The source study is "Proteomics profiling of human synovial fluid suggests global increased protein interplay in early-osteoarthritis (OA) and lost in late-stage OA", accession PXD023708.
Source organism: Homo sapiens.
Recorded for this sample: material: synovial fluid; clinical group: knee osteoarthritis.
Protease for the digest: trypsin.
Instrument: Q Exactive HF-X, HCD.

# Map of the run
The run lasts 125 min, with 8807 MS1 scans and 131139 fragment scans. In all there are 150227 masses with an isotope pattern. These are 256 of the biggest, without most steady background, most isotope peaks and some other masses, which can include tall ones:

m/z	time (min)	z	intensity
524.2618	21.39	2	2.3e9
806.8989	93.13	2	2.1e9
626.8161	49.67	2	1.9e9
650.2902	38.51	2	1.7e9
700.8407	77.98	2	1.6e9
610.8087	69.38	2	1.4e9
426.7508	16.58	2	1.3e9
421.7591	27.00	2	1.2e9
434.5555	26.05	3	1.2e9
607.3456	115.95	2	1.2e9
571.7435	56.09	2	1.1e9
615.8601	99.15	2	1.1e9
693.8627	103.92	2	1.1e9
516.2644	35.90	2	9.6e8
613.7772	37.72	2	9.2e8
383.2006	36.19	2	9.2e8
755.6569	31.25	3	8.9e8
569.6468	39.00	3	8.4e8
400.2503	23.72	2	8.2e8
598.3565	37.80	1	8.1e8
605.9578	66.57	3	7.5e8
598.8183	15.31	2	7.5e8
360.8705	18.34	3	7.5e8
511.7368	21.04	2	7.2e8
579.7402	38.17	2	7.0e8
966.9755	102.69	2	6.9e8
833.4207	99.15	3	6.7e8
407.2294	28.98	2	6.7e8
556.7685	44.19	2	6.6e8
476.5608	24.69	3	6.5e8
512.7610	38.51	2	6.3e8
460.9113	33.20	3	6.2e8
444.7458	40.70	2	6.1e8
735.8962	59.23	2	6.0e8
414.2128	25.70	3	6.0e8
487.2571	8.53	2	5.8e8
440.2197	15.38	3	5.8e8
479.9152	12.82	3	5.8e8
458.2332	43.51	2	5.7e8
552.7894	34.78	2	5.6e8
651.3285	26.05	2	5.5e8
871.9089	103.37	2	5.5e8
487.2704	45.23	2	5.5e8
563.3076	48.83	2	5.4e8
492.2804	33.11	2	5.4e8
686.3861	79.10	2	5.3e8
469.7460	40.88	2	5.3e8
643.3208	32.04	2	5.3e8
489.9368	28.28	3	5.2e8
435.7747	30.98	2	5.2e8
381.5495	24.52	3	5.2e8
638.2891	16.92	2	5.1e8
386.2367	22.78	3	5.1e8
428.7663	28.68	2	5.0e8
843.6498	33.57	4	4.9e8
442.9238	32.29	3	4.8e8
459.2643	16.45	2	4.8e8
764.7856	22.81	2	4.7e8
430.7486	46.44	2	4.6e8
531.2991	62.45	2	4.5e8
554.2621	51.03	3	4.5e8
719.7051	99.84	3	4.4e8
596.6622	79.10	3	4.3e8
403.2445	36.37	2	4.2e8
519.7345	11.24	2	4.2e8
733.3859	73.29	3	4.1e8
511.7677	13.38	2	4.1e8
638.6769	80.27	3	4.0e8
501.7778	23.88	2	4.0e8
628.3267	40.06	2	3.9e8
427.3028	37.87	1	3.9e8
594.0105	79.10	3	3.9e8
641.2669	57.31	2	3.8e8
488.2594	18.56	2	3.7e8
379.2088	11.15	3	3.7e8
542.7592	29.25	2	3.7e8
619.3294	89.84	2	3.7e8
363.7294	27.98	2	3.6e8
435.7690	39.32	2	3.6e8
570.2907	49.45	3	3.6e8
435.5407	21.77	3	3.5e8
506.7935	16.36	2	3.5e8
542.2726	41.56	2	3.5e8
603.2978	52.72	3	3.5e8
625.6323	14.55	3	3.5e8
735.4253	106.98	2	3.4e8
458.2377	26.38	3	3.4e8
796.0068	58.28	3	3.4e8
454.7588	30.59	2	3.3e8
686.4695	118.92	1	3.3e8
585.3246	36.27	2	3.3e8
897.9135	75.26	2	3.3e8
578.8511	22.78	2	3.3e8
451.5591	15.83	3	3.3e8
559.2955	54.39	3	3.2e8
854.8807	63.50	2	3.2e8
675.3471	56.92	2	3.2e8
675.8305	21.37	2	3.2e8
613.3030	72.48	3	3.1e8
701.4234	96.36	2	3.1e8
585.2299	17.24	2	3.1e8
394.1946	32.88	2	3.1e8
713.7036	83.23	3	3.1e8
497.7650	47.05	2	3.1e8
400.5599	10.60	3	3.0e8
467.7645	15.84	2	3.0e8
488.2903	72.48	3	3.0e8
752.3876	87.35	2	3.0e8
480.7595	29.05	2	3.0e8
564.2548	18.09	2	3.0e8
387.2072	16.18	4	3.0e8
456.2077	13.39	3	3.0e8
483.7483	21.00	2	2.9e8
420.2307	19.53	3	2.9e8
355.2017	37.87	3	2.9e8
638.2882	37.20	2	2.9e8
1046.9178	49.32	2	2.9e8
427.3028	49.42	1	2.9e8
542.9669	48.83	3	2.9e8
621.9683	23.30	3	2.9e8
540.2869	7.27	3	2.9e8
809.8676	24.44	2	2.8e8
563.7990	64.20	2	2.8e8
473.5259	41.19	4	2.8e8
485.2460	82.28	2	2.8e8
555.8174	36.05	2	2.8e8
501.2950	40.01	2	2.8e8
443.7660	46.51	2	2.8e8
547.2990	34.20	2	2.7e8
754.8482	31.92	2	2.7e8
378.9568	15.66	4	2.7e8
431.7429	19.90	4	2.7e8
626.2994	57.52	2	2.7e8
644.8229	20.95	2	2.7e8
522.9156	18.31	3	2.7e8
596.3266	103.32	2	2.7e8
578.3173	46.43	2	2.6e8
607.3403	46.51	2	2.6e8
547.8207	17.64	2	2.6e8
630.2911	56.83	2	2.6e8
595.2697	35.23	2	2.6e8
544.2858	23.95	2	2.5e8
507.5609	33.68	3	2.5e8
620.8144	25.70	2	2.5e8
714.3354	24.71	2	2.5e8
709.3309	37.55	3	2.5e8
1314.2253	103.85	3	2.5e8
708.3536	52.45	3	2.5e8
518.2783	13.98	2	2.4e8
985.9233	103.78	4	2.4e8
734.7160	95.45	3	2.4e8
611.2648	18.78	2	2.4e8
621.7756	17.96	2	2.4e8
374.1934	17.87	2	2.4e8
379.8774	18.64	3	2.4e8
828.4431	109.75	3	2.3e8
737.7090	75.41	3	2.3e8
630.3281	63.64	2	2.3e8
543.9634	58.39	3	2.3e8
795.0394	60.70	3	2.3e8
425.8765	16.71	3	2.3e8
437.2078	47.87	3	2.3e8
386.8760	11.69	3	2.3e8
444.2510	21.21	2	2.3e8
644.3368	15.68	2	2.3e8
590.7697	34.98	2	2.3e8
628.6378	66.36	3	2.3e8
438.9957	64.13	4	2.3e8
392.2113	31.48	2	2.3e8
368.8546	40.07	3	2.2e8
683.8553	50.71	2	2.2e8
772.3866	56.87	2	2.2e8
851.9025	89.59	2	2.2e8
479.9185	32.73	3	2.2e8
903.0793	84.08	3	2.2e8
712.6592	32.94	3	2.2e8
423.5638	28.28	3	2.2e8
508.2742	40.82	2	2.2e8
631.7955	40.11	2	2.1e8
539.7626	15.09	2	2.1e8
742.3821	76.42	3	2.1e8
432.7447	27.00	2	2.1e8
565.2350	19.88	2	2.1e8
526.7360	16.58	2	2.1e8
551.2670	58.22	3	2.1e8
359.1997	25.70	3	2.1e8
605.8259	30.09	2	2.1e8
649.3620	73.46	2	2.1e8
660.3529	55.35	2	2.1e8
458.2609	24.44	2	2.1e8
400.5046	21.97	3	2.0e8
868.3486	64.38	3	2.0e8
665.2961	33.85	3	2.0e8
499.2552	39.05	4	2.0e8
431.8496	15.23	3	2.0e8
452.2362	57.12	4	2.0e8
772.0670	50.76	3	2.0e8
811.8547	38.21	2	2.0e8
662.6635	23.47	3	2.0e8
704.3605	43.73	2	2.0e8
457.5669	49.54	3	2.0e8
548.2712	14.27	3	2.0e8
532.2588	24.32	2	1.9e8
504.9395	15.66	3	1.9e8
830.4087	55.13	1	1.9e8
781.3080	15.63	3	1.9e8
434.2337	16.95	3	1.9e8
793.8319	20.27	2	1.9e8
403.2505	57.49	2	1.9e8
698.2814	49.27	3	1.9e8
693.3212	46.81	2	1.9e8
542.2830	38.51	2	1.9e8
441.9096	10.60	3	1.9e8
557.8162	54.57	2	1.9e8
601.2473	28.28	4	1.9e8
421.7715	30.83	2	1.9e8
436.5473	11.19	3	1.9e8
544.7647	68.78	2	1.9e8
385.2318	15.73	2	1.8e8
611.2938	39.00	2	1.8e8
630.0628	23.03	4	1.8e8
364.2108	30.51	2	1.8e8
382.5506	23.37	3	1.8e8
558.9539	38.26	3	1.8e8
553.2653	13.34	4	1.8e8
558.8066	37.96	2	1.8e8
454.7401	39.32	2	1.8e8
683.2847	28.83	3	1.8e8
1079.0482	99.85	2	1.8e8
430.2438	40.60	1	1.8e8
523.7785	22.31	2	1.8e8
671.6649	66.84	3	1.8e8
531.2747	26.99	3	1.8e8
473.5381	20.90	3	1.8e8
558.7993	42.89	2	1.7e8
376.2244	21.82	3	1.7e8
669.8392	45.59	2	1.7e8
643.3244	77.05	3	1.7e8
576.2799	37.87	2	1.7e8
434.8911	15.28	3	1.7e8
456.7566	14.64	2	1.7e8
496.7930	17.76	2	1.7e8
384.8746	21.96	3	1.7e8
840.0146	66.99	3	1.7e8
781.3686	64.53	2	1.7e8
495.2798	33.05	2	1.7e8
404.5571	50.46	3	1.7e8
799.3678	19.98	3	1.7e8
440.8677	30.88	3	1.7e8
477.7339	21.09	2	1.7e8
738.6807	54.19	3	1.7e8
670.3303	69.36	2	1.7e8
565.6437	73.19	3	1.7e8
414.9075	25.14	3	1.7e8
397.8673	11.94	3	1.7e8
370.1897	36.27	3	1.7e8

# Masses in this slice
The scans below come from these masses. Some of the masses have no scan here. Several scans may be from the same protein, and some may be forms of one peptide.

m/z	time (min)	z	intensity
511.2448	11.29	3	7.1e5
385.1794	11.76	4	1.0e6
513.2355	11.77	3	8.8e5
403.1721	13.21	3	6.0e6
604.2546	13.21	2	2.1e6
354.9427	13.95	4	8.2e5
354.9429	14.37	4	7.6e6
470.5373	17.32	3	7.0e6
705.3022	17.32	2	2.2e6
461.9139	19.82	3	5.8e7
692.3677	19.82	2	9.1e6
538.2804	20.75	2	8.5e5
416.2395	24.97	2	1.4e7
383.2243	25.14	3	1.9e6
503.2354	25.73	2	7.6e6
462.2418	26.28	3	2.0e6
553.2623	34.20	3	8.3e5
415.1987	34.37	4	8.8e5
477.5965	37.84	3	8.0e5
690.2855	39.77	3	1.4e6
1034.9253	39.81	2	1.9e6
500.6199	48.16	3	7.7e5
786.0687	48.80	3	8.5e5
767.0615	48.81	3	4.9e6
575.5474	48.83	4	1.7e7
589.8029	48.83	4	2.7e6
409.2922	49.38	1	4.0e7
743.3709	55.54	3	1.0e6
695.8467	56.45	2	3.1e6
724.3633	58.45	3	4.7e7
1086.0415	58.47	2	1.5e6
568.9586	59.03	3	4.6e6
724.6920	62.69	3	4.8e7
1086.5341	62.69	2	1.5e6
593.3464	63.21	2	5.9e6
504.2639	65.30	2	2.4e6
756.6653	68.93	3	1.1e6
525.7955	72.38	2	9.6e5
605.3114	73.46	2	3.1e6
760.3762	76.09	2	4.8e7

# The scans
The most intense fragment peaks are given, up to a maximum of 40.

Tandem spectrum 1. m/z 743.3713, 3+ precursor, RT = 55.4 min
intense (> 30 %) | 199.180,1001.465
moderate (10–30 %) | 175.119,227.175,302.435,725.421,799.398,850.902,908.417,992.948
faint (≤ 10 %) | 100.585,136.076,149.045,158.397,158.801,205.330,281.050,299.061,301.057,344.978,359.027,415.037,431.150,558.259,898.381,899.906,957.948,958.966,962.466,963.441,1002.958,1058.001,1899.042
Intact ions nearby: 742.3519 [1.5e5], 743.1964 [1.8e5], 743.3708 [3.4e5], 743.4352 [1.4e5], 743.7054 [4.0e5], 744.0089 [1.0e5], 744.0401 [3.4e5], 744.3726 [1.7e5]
Ions assigned: 175.12 [y1 +R], 558.26 [y5], 799.40 [y7 +LQ], 962.47 [y8 +Y], 850.90 [y14^2], 908.42 [y15^2 +D], 957.95 [y16^2 +V], 1001.47 [y17^2 +S], 1058.00 [y18^2 +I], 227.18 [b2 +LI], 899.91 [y15-17^2], 992.95 [y17-17^2], 199.18 [a2], 136.08 [imm. Y]
Candidate: LISVDTEH[+57.0215]SNIYLQNGPDR (confidence 0.65) / LISVDTE[+57.0215]HSNIYLQNGPDR (confidence 0.10)
The fragments leave the site open.
Protein: Ceruloplasmin (CP, P00450), if the peptide is right

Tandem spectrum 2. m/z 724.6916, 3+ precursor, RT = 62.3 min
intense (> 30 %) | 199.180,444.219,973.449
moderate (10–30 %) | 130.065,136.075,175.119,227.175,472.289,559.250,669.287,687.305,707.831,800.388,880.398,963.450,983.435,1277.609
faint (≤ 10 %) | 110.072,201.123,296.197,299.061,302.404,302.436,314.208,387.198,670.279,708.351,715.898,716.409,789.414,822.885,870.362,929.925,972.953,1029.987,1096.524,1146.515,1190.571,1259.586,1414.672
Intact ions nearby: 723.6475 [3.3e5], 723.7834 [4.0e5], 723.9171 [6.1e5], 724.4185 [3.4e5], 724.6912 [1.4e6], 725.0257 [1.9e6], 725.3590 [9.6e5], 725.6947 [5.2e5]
Ions assigned: 175.12 [y1 +R], 387.20 [y3 +PD], 444.22 [y4 +G], 559.25 [y5 +N[+0.9840]], 687.31 [y6 +Q], 800.39 [y7 +L], 963.45 [y8 +Y], 1190.57 [y10 +NI], 1277.61 [y11 +S], 1414.67 [y12 +H], 707.83 [y12^2], 822.89 [y14^2 +TE], 880.40 [y15^2 +D], 929.93 [y16^2 +V], 973.45 [y17^2 +S], 1029.99 [y18^2 +I], 227.18 [b2 +LI], 314.21 [b3 +S], 1096.52 [b10], 669.29 [y6-18], 670.28 [y6-17], 1259.59 [y11-18], 296.20 [b3-18], 199.18 [a2], 201.12 [internal IS], 110.07 [imm. H], 136.08 [imm. Y]
Candidate: LISVDTEHSNIYLQN[+0.9840]GPDR (confidence 0.99)
Protein: Ceruloplasmin (CP, P00450)

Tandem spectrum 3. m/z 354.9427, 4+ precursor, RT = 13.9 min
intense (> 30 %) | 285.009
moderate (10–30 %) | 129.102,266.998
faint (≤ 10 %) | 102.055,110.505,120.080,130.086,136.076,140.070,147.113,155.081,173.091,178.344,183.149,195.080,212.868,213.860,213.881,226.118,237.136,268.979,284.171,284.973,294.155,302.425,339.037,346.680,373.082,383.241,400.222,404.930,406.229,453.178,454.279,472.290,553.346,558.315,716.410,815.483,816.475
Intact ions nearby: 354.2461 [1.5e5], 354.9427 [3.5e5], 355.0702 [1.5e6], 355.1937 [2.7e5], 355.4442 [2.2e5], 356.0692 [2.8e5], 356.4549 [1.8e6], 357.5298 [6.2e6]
Ions assigned: 147.11 [y1 +K], 454.28 [y3 +H[+57.0215]L], 553.35 [y4 +V], 716.41 [y5 +Y], 815.48 [y6 +V], 472.29 [y7^2 +K], 558.32 [y9^2 +GD], 406.23 [y10^3 +T], 129.10 [y1-18], 130.09 [y1-17], 173.09 [a2], 102.06 [imm. E], 136.08 [imm. Y]
Candidate: AETGDKVYVH[+57.0215]LK (confidence 0.75)
Protein: Ceruloplasmin (CP, P00450), if the peptide is right

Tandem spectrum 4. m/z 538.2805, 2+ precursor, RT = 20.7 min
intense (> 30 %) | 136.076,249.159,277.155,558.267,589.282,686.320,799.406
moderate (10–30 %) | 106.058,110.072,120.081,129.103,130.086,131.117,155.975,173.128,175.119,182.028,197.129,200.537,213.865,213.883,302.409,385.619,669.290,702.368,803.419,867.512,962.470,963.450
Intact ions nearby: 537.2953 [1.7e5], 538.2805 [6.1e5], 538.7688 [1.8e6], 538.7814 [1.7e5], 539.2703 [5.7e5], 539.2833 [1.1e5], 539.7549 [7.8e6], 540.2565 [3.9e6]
Ions assigned: 175.12 [y1 +R], 558.27 [y5], 686.32 [y6 +Q], 799.41 [y7 +L], 962.47 [y8 +Y], 277.16 [b2 +IY], 669.29 [y6-17], 249.16 [a2], 136.08 [imm. Y]
Candidate: IYLQNGPDR (confidence 0.99)
Protein: Ceruloplasmin (CP, P00450)

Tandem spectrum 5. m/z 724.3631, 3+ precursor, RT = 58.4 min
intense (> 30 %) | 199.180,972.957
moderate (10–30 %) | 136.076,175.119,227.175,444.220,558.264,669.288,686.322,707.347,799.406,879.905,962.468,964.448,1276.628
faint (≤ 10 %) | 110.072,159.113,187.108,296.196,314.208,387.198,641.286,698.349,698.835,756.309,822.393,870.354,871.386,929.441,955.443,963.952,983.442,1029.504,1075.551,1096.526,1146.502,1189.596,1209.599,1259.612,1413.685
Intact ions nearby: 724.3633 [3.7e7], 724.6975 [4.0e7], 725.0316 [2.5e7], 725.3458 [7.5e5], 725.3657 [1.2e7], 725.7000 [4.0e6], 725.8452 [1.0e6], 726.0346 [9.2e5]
Compared with scan 2, this peptide measures about 0.99 Da lighter. Recurring here: scan 2's b2, b3, b10, y1, y3 and y4. Shifted by that mass: scan 2's y5 to 558.26, y6 to 686.32, y7 to 799.41, y8 to 962.47, y10 to 1189.60.
Ions assigned: 175.12 [y1 +R], 387.20 [y3 +PD], 444.22 [y4 +G], 558.26 [y5 +N], 686.32 [y6 +Q], 799.41 [y7 +L], 962.47 [y8 +Y], 1075.55 [y9 +I], 1189.60 [y10 +N], 1276.63 [y11 +S], 1413.69 [y12 +H], 707.35 [y12^2], 822.39 [y14^2 +TE], 879.91 [y15^2 +D], 929.44 [y16^2 +V], 972.96 [y17^2 +S], 1029.50 [y18^2 +I], 227.18 [b2 +LI], 314.21 [b3 +S], 1096.53 [b10], 669.29 [y6-17], 1259.61 [y11-17], 698.84 [y12-17^2], 871.39 [y15-17^2], 963.95 [y17-18^2], 964.45 [y17-17^2], 296.20 [b3-18], 199.18 [a2], 159.11 [internal SV-28], 187.11 [internal SV], 110.07 [imm. H], 136.08 [imm. Y]
Candidate: LISVDTEHSNIYLQNGPDR (confidence 0.99)
Protein: Ceruloplasmin (CP, P00450)

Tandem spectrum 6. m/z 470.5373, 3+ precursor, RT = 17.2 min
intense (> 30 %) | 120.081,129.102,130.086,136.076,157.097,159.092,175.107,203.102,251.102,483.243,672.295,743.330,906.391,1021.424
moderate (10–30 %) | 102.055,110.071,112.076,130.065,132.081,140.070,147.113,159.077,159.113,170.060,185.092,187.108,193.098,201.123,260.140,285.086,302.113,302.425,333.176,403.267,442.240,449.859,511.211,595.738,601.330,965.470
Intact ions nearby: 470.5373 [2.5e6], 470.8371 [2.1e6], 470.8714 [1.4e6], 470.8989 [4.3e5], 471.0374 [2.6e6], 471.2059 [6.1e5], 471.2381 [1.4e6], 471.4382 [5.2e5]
Ions assigned: 147.11 [y1 +K], 333.18 [y3 +GE], 672.30 [y6 +SDH], 743.33 [y7 +A], 906.39 [y8 +Y], 1021.42 [y9 +D], 511.21 [y9^2], 203.10 [b2 +TT], 129.10 [y1-18], 130.09 [y1-17], 595.74 [y10-17^2], 185.09 [b2-18], 175.11 [a2], 159.08 [internal AS], 302.11 [internal WD], 102.06 [imm. E], 110.07 [imm. H], 136.08 [imm. Y], 159.09 [imm. W]
Candidate: TTWDYASDHGEK (confidence 0.99)
Protein: Ceruloplasmin (CP, P00450)

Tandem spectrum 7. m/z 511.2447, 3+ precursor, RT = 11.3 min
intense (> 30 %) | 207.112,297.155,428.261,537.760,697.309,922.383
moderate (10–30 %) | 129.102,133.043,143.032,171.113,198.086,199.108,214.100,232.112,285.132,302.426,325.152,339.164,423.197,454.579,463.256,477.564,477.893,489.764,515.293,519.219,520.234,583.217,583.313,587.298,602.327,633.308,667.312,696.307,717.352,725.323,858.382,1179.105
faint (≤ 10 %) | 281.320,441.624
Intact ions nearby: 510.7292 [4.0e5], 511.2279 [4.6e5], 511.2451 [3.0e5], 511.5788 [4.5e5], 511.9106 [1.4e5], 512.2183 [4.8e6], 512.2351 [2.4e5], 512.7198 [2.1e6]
Ions assigned: 428.26 [y4], 515.29 [y5 +S], 602.33 [y6 +S], 717.35 [y7 +D], 537.76 [y10^2 +GDK[+57.0215]], 587.30 [y11^2 +V], 667.31 [y12^2 +C[+57.0215]], 477.56 [y13^3 +P], 199.11 [b2 +TP], 171.11 [a2], 133.04 [imm. C(cam)], 477.89 [y13^3 13C]
Candidate: TPC[+57.0215]VGDK[+57.0215]DSSPGVR (confidence 0.70) / TPC[+57.0215]VGD[+57.0215]KDSSPGVR (confidence 0.05)
The fragments leave the site open.
Protein: Aggrecan core protein (ACAN, P16112), if the peptide is right

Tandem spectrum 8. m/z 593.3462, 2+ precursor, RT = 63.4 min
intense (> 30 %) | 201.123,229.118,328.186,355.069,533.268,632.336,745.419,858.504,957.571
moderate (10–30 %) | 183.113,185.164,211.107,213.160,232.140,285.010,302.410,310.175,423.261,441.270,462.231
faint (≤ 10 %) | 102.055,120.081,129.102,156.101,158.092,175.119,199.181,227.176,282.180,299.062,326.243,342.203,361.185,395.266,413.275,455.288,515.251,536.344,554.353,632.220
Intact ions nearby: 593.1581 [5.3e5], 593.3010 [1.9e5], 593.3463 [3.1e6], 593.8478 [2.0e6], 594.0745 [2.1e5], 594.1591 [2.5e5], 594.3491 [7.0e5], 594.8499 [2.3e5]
Ions assigned: 175.12 [y1 +R], 232.14 [y2 +G], 361.19 [y3 +E], 462.23 [y4 +T], 533.27 [y5 +A], 632.34 [y6 +V], 745.42 [y7 +L], 858.50 [y8 +L], 957.57 [y9 +V], 229.12 [b2 +EV], 328.19 [b3 +V], 441.27 [b4 +L], 554.35 [b5 +L], 158.09 [y1-17], 211.11 [b2-18], 310.18 [b3-18], 423.26 [b4-18], 536.34 [b5-18], 102.06 [a1], 201.12 [a2], 413.28 [a4], 185.16 [internal VL-28], 199.18 [internal LL-28], 213.16 [internal VL], 227.18 [internal LL], 326.24 [internal VLL]
Candidate: EVVLLVATEGR (confidence 0.99)
Protein: Aggrecan core protein (ACAN, P16112)

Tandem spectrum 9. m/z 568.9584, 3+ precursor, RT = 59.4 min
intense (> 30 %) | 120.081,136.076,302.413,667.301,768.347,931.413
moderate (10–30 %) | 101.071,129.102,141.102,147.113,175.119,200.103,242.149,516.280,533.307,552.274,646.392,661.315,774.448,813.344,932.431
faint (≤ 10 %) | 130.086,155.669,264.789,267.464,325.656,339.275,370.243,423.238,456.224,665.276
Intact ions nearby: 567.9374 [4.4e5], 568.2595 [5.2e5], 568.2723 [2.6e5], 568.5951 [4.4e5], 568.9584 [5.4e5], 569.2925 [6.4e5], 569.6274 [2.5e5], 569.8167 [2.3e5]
Ions assigned: 175.12 [y1 +R], 423.24 [y3 +TF], 552.27 [y4 +E], 667.30 [y5 +D], 768.35 [y6 +T], 931.41 [y7 +Y], 370.24 [b3 +K[+57.0215]AL], 533.31 [b4 +Y], 646.39 [b5 +L], 774.45 [b6 +Q], 516.28 [b4-17], 242.15 [internal LQ], 101.07 [imm. Q], 120.08 [imm. F], 136.08 [imm. Y]
Candidate: K[+57.0215]ALYLQYTDETFR (confidence 0.55) / [+57.0215]-KALYLQYTDETFR (confidence 0.15)
The fragments leave the site open.
Protein: Ceruloplasmin (CP, P00450), if the peptide is right

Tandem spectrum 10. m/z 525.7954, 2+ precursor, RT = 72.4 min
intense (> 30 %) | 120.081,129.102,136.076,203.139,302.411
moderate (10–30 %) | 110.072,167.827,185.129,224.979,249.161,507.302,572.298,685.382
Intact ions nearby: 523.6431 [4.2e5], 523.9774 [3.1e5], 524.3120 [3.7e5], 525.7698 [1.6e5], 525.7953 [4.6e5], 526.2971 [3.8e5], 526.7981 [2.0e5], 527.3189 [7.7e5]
Ions assigned: 203.14 [y2 +LA], 185.13 [b2 +LA], 572.30 [b6], 685.38 [b7 +L], 136.08 [imm. Y]
Candidate: LATTGQLYLA (confidence 0.90)
Protein: Aggrecan core protein (ACAN, P16112)

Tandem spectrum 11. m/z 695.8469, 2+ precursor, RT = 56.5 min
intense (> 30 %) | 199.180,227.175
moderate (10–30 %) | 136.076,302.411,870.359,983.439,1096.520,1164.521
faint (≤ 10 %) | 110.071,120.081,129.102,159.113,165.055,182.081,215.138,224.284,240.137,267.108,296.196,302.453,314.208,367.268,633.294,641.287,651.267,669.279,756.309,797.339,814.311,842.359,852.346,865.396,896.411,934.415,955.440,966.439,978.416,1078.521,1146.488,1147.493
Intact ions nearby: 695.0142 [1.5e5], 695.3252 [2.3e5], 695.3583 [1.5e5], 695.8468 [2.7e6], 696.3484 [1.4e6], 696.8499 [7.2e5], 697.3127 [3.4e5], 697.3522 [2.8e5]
Compared with scan 5, this peptide measures about 780.39 Da lighter. Shared peaks include that scan's b2, b3 and b10. Shifted by that mass: scan 5's y8 to 182.08 (y1 here), y12 to 633.29 (y5 here).
Ions assigned: 182.08 [y1 +Y], 633.29 [y5], 978.42 [y8 +DTE], 1164.52 [y10 +SV], 227.18 [b2 +LI], 314.21 [b3 +S], 1096.52 [b10], 1147.49 [y10-17], 296.20 [b3-18], 1078.52 [b10-18], 199.18 [a2], 267.11 [internal EH], 110.07 [imm. H], 136.08 [imm. Y]
Candidate: LISVDTEHSNIY (confidence 0.99)
Protein: Ceruloplasmin (CP, P00450)

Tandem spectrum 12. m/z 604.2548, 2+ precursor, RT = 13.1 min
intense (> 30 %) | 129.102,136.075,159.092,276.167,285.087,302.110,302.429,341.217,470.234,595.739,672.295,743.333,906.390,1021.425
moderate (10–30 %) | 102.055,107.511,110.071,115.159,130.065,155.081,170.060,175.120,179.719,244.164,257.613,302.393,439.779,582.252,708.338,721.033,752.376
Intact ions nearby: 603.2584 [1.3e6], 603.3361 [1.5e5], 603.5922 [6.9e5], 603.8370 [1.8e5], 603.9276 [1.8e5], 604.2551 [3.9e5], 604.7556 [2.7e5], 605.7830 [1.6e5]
Compared with scan 6, the neutral mass is about 202.10 Da lighter. Recurring here: scan 6's y6, y7, y8 and y9.
Ions assigned: 470.23 [y4], 672.30 [y6 +SD], 743.33 [y7 +A], 906.39 [y8 +Y], 1021.43 [y9 +D], 302.11 [b2 +WD], 129.10 [y1-18], 595.74 [prec-17^2], 102.06 [imm. E], 110.07 [imm. H], 136.08 [imm. Y], 159.09 [imm. W]
Candidate: WDYASDHGEK (confidence 0.99)
Protein: Ceruloplasmin (CP, P00450)

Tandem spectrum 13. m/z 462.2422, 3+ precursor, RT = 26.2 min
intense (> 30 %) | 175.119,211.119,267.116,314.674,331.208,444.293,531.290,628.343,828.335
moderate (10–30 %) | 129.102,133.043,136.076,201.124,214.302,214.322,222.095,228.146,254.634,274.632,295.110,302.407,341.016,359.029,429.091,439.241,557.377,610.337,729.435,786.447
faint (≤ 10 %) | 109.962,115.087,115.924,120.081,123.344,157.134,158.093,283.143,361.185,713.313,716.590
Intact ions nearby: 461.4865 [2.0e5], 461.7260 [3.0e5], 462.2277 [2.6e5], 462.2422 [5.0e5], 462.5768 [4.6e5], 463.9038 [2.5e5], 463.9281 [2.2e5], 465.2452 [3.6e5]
Ions assigned: 175.12 [y1 +R], 331.21 [y3 +GV], 444.29 [y4 +L], 557.38 [y5 +L], 786.45 [y8 +GGN[+0.9840]], 228.15 [b2 +AR], 439.24 [b4 +PN], 713.31 [b7 +C[+57.0215]GG], 828.34 [b8 +N[+0.9840]], 158.09 [y1-17], 211.12 [b2-17], 133.04 [imm. C(cam)]
Candidate: ARPNC[+57.0215]GGN[+0.9840]LLGVR (confidence 0.99)
Protein: Aggrecan core protein (ACAN, P16112)

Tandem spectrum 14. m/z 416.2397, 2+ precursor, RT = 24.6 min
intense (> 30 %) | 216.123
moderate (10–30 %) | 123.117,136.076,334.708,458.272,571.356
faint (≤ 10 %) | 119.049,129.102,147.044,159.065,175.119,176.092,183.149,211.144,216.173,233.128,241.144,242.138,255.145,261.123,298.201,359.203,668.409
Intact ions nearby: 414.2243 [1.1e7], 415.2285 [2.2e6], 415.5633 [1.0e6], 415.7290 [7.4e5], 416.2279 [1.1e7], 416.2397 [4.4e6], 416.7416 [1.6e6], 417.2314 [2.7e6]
Ions assigned: 175.12 [y1 +R], 359.20 [y3 +SP], 458.27 [y4 +V], 571.36 [y5 +I], 668.41 [y6 +P], 334.71 [y6^2], 261.12 [b2 +YP], 255.15 [y2-17], 233.13 [a2], 136.08 [imm. Y]
Candidate: YPIVSPR (confidence 0.99)
Protein: Aggrecan core protein (ACAN, P16112)

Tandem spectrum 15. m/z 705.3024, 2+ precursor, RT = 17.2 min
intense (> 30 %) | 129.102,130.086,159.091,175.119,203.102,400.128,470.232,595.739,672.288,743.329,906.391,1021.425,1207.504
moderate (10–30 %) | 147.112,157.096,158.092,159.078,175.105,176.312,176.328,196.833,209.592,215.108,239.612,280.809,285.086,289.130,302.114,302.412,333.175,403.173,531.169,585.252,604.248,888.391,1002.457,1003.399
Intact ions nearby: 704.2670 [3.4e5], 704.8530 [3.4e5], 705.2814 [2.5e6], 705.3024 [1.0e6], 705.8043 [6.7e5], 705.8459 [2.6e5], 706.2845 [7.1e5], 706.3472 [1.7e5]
Same neutral mass as scan 6, in a different charge state and at about the same time. Recurring here: that scan's b2, y1, y3, y6, y7, y8 and y9.
Ions assigned: 147.11 [y1 +K], 333.18 [y3 +GE], 470.23 [y4 +H], 585.25 [y5 +D], 672.29 [y6 +S], 743.33 [y7 +A], 906.39 [y8 +Y], 1021.43 [y9 +D], 1207.50 [y10 +W], 604.25 [y10^2], 203.10 [b2 +TT], 129.10 [y1-18], 130.09 [y1-17], 888.39 [y8-18], 1003.40 [y9-18], 595.74 [y10-17^2], 175.11 [a2], 302.11 [internal WD], 159.09 [imm. W]
Candidate: TTWDYASDHGEK (confidence 0.99)
Protein: Ceruloplasmin (CP, P00450)

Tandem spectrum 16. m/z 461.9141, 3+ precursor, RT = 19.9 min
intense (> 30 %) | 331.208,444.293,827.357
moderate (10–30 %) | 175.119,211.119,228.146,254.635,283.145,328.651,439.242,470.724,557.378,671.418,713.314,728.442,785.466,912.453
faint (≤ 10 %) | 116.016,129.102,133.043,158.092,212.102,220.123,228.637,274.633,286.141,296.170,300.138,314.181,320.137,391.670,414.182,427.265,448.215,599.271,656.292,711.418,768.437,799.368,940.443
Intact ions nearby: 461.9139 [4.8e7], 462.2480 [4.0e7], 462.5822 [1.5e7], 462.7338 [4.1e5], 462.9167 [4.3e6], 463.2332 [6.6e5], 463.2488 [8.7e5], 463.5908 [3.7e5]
Relative to scan 13, the neutral mass is about 0.98 Da lighter. The peaks in common include that scan's b2, b4, b7, y1, y3, y4 and y5. Moved by the same mass: that scan's b8 to 827.36, y8 to 785.47.
Ions assigned: 175.12 [y1 +R], 331.21 [y3 +GV], 444.29 [y4 +L], 557.38 [y5 +L], 671.42 [y6 +N], 728.44 [y7 +G], 785.47 [y8 +G], 228.15 [b2 +AR], 439.24 [b4 +PN], 220.12 [b4^2], 599.27 [b5 +C[+57.0215]], 300.14 [b5^2], 656.29 [b6 +G], 328.65 [b6^2], 713.31 [b7 +G], 827.36 [b8 +N], 414.18 [b8^2], 940.44 [b9 +L], 470.72 [b9^2], 158.09 [y1-17], 314.18 [y3-17], 427.27 [y4-17], 711.42 [y7-17], 768.44 [y8-17], 211.12 [b2-17], 320.14 [b6-17^2], 799.37 [a8], 212.10 [internal PN], 133.04 [imm. C(cam)]
Candidate: ARPNC[+57.0215]GGNLLGVR (confidence 0.99)
Protein: Aggrecan core protein (ACAN, P16112)

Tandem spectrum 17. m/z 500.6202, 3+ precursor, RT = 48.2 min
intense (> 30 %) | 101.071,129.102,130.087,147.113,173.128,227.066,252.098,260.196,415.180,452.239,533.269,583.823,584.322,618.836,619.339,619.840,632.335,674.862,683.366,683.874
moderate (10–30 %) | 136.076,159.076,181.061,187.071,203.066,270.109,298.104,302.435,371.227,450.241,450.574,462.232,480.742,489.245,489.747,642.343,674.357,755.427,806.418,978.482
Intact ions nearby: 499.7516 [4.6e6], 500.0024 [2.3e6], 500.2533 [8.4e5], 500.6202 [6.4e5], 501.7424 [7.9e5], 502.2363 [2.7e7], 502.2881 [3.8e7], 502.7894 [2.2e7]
Ions assigned: 462.23 [y4], 533.27 [y5 +A], 632.34 [y6 +V], 642.34 [b5], 755.43 [b6 +L]
Candidate: EK[+57.0215]EVVLLVATEGR (confidence 0.30) / E[+57.0215]KEVVLLVATEGR (confidence 0.05)
The fragments leave the site open.
Protein: Aggrecan core protein (ACAN, P16112), if the peptide is right

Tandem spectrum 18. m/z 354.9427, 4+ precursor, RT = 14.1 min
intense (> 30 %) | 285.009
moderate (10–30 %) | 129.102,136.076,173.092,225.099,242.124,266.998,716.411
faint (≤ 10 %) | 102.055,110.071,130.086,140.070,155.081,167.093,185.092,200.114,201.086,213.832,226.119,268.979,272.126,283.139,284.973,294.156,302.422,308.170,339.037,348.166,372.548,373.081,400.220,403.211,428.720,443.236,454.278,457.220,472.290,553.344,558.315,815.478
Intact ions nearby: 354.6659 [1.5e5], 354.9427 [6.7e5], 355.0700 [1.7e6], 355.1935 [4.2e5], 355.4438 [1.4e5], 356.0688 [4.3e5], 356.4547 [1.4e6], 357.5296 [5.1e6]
Ions assigned: 454.28 [y3 +H[+57.0215]LK], 553.34 [y4 +V], 716.41 [y5 +Y], 815.48 [y6 +V], 472.29 [y7^2 +K], 558.32 [y9^2 +GD], 372.55 [y9^3], 201.09 [b2 +AE], 129.10 [y1-18], 130.09 [y1-17], 173.09 [a2], 400.22 [internal GDKV], 457.22 [internal YVH[+57.0215]], 102.06 [imm. E], 110.07 [imm. H], 136.08 [imm. Y]
Candidate: AETGDKVYVH[+57.0215]LK (confidence 0.75)
Protein: Ceruloplasmin (CP, P00450), if the peptide is right

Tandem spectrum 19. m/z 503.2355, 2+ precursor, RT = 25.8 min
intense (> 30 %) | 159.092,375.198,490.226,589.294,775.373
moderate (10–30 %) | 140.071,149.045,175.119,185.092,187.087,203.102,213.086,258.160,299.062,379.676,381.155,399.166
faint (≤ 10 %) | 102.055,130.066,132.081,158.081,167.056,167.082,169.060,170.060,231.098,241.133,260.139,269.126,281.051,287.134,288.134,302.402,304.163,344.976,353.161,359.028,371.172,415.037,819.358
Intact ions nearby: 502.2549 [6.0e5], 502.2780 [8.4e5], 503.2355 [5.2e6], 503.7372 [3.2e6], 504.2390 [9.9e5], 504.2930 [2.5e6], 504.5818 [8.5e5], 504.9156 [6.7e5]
Ions assigned: 175.12 [y1 +R], 304.16 [y2 +E], 375.20 [y3 +A], 490.23 [y4 +D], 589.29 [y5 +V], 775.37 [y6 +W], 231.10 [b2 +ET], 287.13 [y2-17], 379.68 [y6-17^2], 213.09 [b2-18], 399.17 [b3-18], 102.06 [a1], 203.10 [a2], 260.14 [internal TW-28], 288.13 [internal TW], 159.09 [imm. W]
Candidate: ETWVDAER (confidence 0.99)
Protein: Aggrecan core protein (ACAN, P16112)

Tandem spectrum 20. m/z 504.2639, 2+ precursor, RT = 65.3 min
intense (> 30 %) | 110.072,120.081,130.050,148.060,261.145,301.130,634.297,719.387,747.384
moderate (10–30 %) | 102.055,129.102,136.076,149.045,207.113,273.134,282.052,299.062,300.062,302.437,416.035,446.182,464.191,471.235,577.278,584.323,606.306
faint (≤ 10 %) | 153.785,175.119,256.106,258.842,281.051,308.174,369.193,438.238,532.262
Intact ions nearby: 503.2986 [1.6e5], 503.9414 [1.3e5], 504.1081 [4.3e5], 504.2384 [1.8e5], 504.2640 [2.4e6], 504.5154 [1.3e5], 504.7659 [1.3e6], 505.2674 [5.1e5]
Ions assigned: 148.06 [y1 +E], 261.15 [y2 +I], 301.13 [b2 +HY], 464.19 [b3 +Y], 577.28 [b4 +I], 634.30 [b5 +G], 747.38 [b6 +I], 130.05 [y1-18], 446.18 [b3-18], 273.13 [a2], 606.31 [a5], 719.39 [a6], 102.06 [imm. E], 110.07 [imm. H], 136.08 [imm. Y]
Candidate: HYYIGIIE (confidence 0.99)
Protein: Ceruloplasmin (CP, P00450)

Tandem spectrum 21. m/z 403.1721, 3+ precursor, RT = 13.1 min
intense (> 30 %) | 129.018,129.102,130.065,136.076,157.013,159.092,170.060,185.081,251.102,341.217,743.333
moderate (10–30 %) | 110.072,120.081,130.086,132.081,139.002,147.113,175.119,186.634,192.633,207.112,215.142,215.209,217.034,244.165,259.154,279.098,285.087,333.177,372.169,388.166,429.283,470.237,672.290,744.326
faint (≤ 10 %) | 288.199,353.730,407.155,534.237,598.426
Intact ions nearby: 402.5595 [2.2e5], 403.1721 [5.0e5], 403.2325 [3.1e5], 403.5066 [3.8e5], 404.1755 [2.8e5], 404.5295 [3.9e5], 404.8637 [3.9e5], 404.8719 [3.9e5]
Same neutral mass as scan 12, at another charge and at about the same time. The peaks in common include that scan's y4, y6 and y7.
Ions assigned: 147.11 [y1 +K], 333.18 [y3 +GE], 470.24 [y4 +H], 672.29 [y6 +SD], 743.33 [y7 +A], 372.17 [y7^2], 129.10 [y1-18], 130.09 [y1-17], 110.07 [imm. H], 136.08 [imm. Y], 159.09 [imm. W]
Candidate: WDYASDHGEK (confidence 0.99)
Protein: Ceruloplasmin (CP, P00450)

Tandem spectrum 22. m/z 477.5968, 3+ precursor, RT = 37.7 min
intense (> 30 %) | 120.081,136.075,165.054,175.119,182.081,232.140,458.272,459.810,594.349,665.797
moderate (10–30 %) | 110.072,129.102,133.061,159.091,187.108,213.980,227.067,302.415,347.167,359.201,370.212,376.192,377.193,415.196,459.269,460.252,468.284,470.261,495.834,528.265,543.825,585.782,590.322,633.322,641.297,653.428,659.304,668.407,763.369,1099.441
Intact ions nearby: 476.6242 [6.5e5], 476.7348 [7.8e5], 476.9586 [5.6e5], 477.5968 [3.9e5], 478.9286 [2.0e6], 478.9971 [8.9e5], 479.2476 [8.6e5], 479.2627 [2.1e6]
Relative to scan 14, the neutral mass is about 599.30 Da heavier. Shared peaks include scan 14's y1, y3, y4 and y6.
Ions assigned: 175.12 [y1 +R], 359.20 [y3 +SP], 458.27 [y4 +V], 668.41 [y6 +PI], 543.83 [y9^2 +VRY], 594.35 [y10^2 +T], 763.37 [b6], 227.07 [b2-17], 136.08 [imm. Y]
Candidate: DQTVRYPIVSPR (confidence 0.99)
Protein: Aggrecan core protein (ACAN, P16112)

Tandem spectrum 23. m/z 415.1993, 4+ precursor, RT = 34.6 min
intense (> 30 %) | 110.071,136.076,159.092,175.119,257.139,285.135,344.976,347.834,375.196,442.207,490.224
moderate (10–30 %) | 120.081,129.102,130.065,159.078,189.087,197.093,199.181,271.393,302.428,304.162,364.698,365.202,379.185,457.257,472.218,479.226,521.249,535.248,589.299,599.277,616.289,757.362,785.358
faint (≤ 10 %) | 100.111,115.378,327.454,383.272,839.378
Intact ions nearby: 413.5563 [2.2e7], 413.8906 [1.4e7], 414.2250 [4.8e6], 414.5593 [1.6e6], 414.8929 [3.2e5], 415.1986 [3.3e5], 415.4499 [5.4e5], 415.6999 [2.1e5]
Compared with scan 19, this peptide measures about 652.31 Da heavier. The peaks in common include scan 19's y1, y2, y3, y4 and y5.
Ions assigned: 175.12 [y1 +R], 304.16 [y2 +E], 375.20 [y3 +A], 490.22 [y4 +D], 589.30 [y5 +V], 285.14 [b2 +HF], 442.21 [b7^2], 535.25 [b8^2 +W], 472.22 [y4-18], 757.36 [y6-18], 379.19 [y6-18^2], 257.14 [a2], 599.28 [internal PDRET], 785.36 [internal PDRETW], 110.07 [imm. H], 120.08 [imm. F], 159.09 [imm. W]
Candidate: HFPDRETWVDAER (confidence 0.99)
Protein: Aggrecan core protein (ACAN, P16112)

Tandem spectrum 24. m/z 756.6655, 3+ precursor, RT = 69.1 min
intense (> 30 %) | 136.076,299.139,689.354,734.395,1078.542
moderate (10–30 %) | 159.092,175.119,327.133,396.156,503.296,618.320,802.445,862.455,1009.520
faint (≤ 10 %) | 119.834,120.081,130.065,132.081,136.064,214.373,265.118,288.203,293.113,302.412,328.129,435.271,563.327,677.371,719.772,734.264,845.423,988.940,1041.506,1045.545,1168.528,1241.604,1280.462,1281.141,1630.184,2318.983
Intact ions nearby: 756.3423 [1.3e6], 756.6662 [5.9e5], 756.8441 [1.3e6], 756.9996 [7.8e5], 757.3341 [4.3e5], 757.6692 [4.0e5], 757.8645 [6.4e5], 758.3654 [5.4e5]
Ions assigned: 175.12 [y1 +R], 503.30 [y4 +QTV], 618.32 [y5 +D], 689.35 [y6 +A], 802.45 [y7 +L], 1045.55 [y9 +GW], 293.11 [b2 +YE], 1280.46 [b11], 265.12 [a2], 120.08 [imm. F], 136.08 [imm. Y], 159.09 [imm. W]
Candidate: YEDGFHQC[+57.0215]DAGWLADQTVR (confidence 0.90)
Protein: Aggrecan core protein (ACAN, P16112)

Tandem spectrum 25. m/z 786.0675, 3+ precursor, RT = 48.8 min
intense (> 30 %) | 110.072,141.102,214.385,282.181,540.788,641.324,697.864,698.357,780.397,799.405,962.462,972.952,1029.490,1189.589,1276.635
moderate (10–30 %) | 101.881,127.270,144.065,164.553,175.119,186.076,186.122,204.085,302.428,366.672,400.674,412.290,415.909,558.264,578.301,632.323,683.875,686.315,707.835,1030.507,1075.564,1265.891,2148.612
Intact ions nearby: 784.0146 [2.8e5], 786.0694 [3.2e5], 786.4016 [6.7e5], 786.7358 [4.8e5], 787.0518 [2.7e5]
Compared with scan 5, this peptide measures about 185.11 Da heavier. Shared peaks include that scan's y6, y7, y8, y9, y10, y11, y17^2 and y18^2. Shifted by that mass: that scan's b2 to 412.29 (b3 here).
Ions assigned: 175.12 [y1 +R], 558.26 [y5], 686.32 [y6 +Q], 799.41 [y7 +L], 962.46 [y8 +Y], 1075.56 [y9 +I], 1189.59 [y10 +N], 1276.64 [y11 +S], 972.95 [y17^2], 1029.49 [y18^2 +I], 412.29 [b3 +K[+57.0215]LI], 540.79 [b9^2], 641.32 [b11^2 +SN], 697.86 [b12^2 +I], 282.18 [b2-17], 141.10 [b2-18^2], 632.32 [b11-18^2], 780.40 [prec-17^3], 110.07 [imm. H]
Candidate: K[+57.0215]LISVDTEHSNIYLQNGPDR (confidence 0.65) / [+57.0215]-KLISVDTEHSNIYLQNGPDR (confidence 0.20)
The fragments leave the site open.
Protein: Ceruloplasmin (CP, P00450)

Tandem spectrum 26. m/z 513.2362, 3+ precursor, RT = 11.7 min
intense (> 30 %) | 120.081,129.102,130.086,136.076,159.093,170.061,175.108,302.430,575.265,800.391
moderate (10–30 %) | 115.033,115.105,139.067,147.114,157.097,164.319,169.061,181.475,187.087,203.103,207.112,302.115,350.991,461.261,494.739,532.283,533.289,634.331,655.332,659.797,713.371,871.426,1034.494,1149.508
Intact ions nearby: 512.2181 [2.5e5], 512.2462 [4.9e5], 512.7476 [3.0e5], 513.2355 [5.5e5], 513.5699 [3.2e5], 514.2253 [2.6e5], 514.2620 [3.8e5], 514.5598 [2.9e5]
Against scan 15, this peptide measures about 128.10 Da heavier. The peaks in common include scan 15's b2 and y1. Moved by the same mass: that scan's y6 to 800.39 (y7 here), y7 to 871.43 (y8 here), y8 to 1034.49 (y9 here), y9 to 1149.51 (y10 here).
Ions assigned: 147.11 [y1 +K], 713.37 [y6], 800.39 [y7 +S], 871.43 [y8 +A], 1034.49 [y9 +Y], 1149.51 [y10 +D], 575.27 [y10^2], 203.10 [b2 +TT], 129.10 [y1-18], 130.09 [y1-17], 659.80 [y11-17^2], 175.11 [a2], 302.12 [internal WD], 136.08 [imm. Y], 159.09 [imm. W]
Candidate: TTWDYASDHGEKK (confidence 0.99)
Protein: Ceruloplasmin (CP, P00450)

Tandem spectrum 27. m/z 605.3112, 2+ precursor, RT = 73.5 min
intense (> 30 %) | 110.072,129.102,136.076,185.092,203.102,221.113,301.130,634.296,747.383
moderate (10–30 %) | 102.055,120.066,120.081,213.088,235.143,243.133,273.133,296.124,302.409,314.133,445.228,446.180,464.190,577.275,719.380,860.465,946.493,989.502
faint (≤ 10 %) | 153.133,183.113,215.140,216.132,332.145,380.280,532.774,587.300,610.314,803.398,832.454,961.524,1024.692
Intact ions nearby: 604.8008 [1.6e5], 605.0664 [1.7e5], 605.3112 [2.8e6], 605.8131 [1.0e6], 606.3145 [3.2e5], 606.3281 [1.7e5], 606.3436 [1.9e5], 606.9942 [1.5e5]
Against scan 20, the neutral mass is about 202.09 Da heavier. Shared peaks include that scan's b2, b3, b4, b5 and b6.
Ions assigned: 120.07 [y1 +T], 221.11 [y2 +T], 301.13 [b2 +HY], 464.19 [b3 +Y], 577.28 [b4 +I], 634.30 [b5 +G], 747.38 [b6 +I], 860.47 [b7 +I], 989.50 [b8 +E], 102.06 [y1-18], 203.10 [y2-18], 332.15 [y3-18], 445.23 [y4-18], 446.18 [b3-18], 273.13 [a2], 215.14 [internal IE-28], 243.13 [internal IE], 110.07 [imm. H], 136.08 [imm. Y]
Candidate: HYYIGIIETT (confidence 0.99)
Protein: Ceruloplasmin (CP, P00450)

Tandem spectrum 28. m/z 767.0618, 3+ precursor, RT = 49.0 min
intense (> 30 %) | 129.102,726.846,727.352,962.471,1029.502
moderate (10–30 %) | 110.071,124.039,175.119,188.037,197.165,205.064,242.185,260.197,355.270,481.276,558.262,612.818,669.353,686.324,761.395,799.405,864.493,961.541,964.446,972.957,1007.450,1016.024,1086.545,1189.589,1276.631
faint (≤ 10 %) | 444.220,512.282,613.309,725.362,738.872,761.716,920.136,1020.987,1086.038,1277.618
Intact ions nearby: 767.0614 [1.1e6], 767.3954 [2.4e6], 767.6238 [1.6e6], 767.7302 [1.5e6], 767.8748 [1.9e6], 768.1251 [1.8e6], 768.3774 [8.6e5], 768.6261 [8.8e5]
Relative to scan 5, the neutral mass is about 128.10 Da heavier. Recurring here: scan 5's y5, y6, y7, y8, y10, y11, y17^2 and y18^2. Shifted by that mass: scan 5's b2 to 355.27 (b3 here).
Ions assigned: 175.12 [y1 +R], 444.22 [y4 +GPD], 558.26 [y5 +N], 686.32 [y6 +Q], 799.41 [y7 +L], 962.47 [y8 +Y], 1189.59 [y10 +NI], 1276.63 [y11 +S], 972.96 [y17^2], 1029.50 [y18^2 +I], 1086.04 [y19^2 +L], 242.19 [b2 +KL], 355.27 [b3 +I], 512.28 [b9^2], 612.82 [b11^2 +SN], 669.35 [b12^2 +I], 964.45 [y17-17^2], 1020.99 [y18-17^2], 761.40 [prec-17^3], 110.07 [imm. H], 1086.55 [y19^2 13C]
Candidate: KLISVDTEHSNIYLQNGPDR (confidence 0.99)
Protein: Ceruloplasmin (CP, P00450)

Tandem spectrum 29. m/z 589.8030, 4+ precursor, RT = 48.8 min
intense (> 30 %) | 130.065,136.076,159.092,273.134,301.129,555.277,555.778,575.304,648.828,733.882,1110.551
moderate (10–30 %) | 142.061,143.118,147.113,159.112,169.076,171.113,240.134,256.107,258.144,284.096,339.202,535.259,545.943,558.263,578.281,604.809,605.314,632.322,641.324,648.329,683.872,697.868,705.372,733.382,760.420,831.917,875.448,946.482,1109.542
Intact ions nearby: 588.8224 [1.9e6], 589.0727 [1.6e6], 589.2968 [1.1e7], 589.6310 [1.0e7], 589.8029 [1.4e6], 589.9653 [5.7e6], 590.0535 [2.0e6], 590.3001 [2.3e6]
Ions assigned: 558.26 [y5], 641.32 [b11^2], 697.87 [b12^2 +I], 575.30 [b10-18^2], 632.32 [b11-18^2], 136.08 [imm. Y]
Candidate: K[+57.0215]LISVDTEHSNIYLQNGPDR (confidence 0.15) / KLISVDTEH[+57.0215]SNIYLQNGPDR (confidence 0.10)
The fragments leave the site open.
Protein: Ceruloplasmin (CP, P00450), if the peptide is right

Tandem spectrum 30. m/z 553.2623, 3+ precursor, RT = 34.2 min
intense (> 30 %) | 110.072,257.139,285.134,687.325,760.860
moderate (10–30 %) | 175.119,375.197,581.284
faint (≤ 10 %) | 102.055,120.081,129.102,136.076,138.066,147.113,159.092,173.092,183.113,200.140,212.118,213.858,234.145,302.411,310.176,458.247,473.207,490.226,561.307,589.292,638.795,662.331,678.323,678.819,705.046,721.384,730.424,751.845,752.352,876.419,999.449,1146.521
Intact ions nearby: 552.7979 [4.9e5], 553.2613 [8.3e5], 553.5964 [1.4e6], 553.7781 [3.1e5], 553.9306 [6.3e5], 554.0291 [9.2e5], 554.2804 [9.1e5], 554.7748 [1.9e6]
Same neutral mass as scan 23, in a different charge state and at about the same time. The peaks in common include that scan's b2, y1, y3, y4 and y5.
Ions assigned: 175.12 [y1 +R], 375.20 [y3 +AE], 490.23 [y4 +D], 589.29 [y5 +V], 876.42 [y7 +TW], 581.28 [y9^2 +RE], 638.80 [y10^2 +D], 687.33 [y11^2 +P], 760.86 [y12^2 +F], 285.13 [b2 +HF], 678.32 [y11-18^2], 752.35 [y12-17^2], 257.14 [a2], 102.06 [imm. E], 110.07 [imm. H], 120.08 [imm. F], 159.09 [imm. W], 678.82 [y11-18^2 13C]
Candidate: HFPDRETWVDAER (confidence 0.99)
Protein: Aggrecan core protein (ACAN, P16112)

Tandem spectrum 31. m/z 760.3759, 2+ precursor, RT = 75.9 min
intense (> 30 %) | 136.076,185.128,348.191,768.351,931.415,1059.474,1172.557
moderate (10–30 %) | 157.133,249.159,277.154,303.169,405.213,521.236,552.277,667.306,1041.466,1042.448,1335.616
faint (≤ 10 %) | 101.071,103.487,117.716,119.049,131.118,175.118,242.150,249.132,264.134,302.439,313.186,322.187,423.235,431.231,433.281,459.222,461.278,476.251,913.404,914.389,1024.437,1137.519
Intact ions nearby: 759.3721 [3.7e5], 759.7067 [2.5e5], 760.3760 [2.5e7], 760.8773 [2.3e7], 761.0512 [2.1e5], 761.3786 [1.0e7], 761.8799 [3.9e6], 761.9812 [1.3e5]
Ions assigned: 175.12 [y1 +R], 322.19 [y2 +F], 423.24 [y3 +T], 552.28 [y4 +E], 667.31 [y5 +D], 768.35 [y6 +T], 931.42 [y7 +Y], 1059.47 [y8 +Q], 1172.56 [y9 +L], 1335.62 [y10 +Y], 185.13 [b2 +AL], 348.19 [b3 +Y], 461.28 [b4 +L], 913.40 [y7-18], 914.39 [y7-17], 1041.47 [y8-18], 1042.45 [y8-17], 521.24 [y8-18^2], 157.13 [a2], 433.28 [a4], 242.15 [internal LQ], 249.16 [internal LY-28], 277.15 [internal LY], 405.21 [internal YLQ], 101.07 [imm. Q], 136.08 [imm. Y]
Candidate: ALYLQYTDETFR (confidence 0.99)
Protein: Ceruloplasmin (CP, P00450)

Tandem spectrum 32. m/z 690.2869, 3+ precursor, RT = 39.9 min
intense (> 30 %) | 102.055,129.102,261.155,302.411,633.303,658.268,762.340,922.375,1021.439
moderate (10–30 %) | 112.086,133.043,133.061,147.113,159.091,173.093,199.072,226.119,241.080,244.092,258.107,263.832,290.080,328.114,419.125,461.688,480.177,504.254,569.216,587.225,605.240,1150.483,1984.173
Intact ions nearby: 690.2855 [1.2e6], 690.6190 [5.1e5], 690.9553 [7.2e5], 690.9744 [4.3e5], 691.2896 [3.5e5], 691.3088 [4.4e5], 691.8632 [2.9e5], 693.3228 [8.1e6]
Ions assigned: 147.11 [y1 +K], 261.16 [y2 +N], 504.25 [y4 +GW], 633.30 [y5 +E], 762.34 [y6 +E], 922.38 [y7 +C[+57.0215]], 461.69 [y7^2], 1021.44 [y8 +V], 1150.48 [y9 +E], 605.24 [b6], 129.10 [y1-18], 199.07 [b2-18], 328.11 [b3-18], 587.23 [b6-18], 658.27 [b7-18], 102.06 [a1], 173.09 [internal TA], 244.09 [internal DQ], 258.11 [internal QE], 290.08 [internal C[+57.0215]E], 419.13 [internal C[+57.0215]EE], 133.04 [imm. C(cam)], 159.09 [imm. W]
Candidate: ESESTAADQEVC[+57.0215]EEGWNK (confidence 0.99)
Protein: a variant or close relative of Aggrecan core protein (ACAN, P16112)

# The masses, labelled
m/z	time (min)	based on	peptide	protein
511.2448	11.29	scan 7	TPC[+57.0215]VGDK[+57.0215]DSSPGVR (uncertain)	ACAN, if the peptide is right
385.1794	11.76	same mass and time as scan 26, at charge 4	TTWDYASDHGEKK	CP
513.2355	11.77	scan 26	TTWDYASDHGEKK	CP
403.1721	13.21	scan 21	WDYASDHGEK	CP
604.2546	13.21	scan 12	WDYASDHGEK	CP
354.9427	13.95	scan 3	AETGDKVYVH[+57.0215]LK (uncertain)	CP, if the peptide is right
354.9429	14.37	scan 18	AETGDKVYVH[+57.0215]LK (uncertain)	CP, if the peptide is right
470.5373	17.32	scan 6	TTWDYASDHGEK	CP
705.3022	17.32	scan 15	TTWDYASDHGEK	CP
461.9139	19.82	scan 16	ARPNC[+57.0215]GGNLLGVR	ACAN
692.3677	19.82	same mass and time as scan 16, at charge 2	ARPNC[+57.0215]GGNLLGVR	ACAN
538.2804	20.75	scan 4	IYLQNGPDR	CP
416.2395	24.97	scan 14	YPIVSPR	ACAN
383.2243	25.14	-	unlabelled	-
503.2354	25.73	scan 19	ETWVDAER	ACAN
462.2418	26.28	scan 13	ARPNC[+57.0215]GGN[+0.9840]LLGVR	ACAN
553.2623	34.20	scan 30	HFPDRETWVDAER	ACAN
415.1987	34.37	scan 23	HFPDRETWVDAER	ACAN
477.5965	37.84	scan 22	DQTVRYPIVSPR	ACAN
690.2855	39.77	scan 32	ESESTAADQEVC[+57.0215]EEGWNK	a variant or close relative of ACAN
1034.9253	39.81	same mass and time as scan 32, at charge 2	ESESTAADQEVC[+57.0215]EEGWNK	a variant or close relative of ACAN
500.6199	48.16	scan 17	EK[+57.0215]EVVLLVATEGR (only a guess)	ACAN, if the peptide is right
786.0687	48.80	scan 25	K[+57.0215]LISVDTEHSNIYLQNGPDR (site uncertain)	CP
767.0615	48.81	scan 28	KLISVDTEHSNIYLQNGPDR	CP
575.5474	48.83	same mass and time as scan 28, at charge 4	KLISVDTEHSNIYLQNGPDR	CP
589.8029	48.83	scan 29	K[+57.0215]LISVDTEHSNIYLQNGPDR (only a guess)	CP, if the peptide is right
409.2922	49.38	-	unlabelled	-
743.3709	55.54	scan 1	LISVDTEH[+57.0215]SNIYLQNGPDR (uncertain)	CP, if the peptide is right
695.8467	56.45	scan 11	LISVDTEHSNIY	CP
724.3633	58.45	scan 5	LISVDTEHSNIYLQNGPDR	CP
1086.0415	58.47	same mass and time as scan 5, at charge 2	LISVDTEHSNIYLQNGPDR	CP
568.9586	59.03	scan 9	K[+57.0215]ALYLQYTDETFR (uncertain)	CP, if the peptide is right
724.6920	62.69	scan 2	LISVDTEHSNIYLQN[+0.9840]GPDR	CP
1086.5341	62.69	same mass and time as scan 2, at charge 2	LISVDTEHSNIYLQN[+0.9840]GPDR	CP
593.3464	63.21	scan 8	EVVLLVATEGR	ACAN
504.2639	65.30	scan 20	HYYIGIIE	CP
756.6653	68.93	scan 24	YEDGFHQC[+57.0215]DAGWLADQTVR	ACAN
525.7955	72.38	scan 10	LATTGQLYLA	ACAN
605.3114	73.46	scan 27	HYYIGIIETT	CP
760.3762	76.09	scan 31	ALYLQYTDETFR	CP

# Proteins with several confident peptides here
- Scans 2, 4, 5, 6, 11, 12, 15, 20, 21, 25, 26, 27, 28 and 31: 10 peptides of Ceruloplasmin (CP, P00450). These scans cover residues 23-62 and 70-81 of its 1065 residues. Scans 1, 3, 9, 18 and 29 may belong here too.
- Scans 8, 10, 13, 14, 16, 19, 22, 23, 24, 30 and 32: 9 peptides of Aggrecan core protein (ACAN, P16112) or of its close relatives. Scans 7 and 17 may belong here too.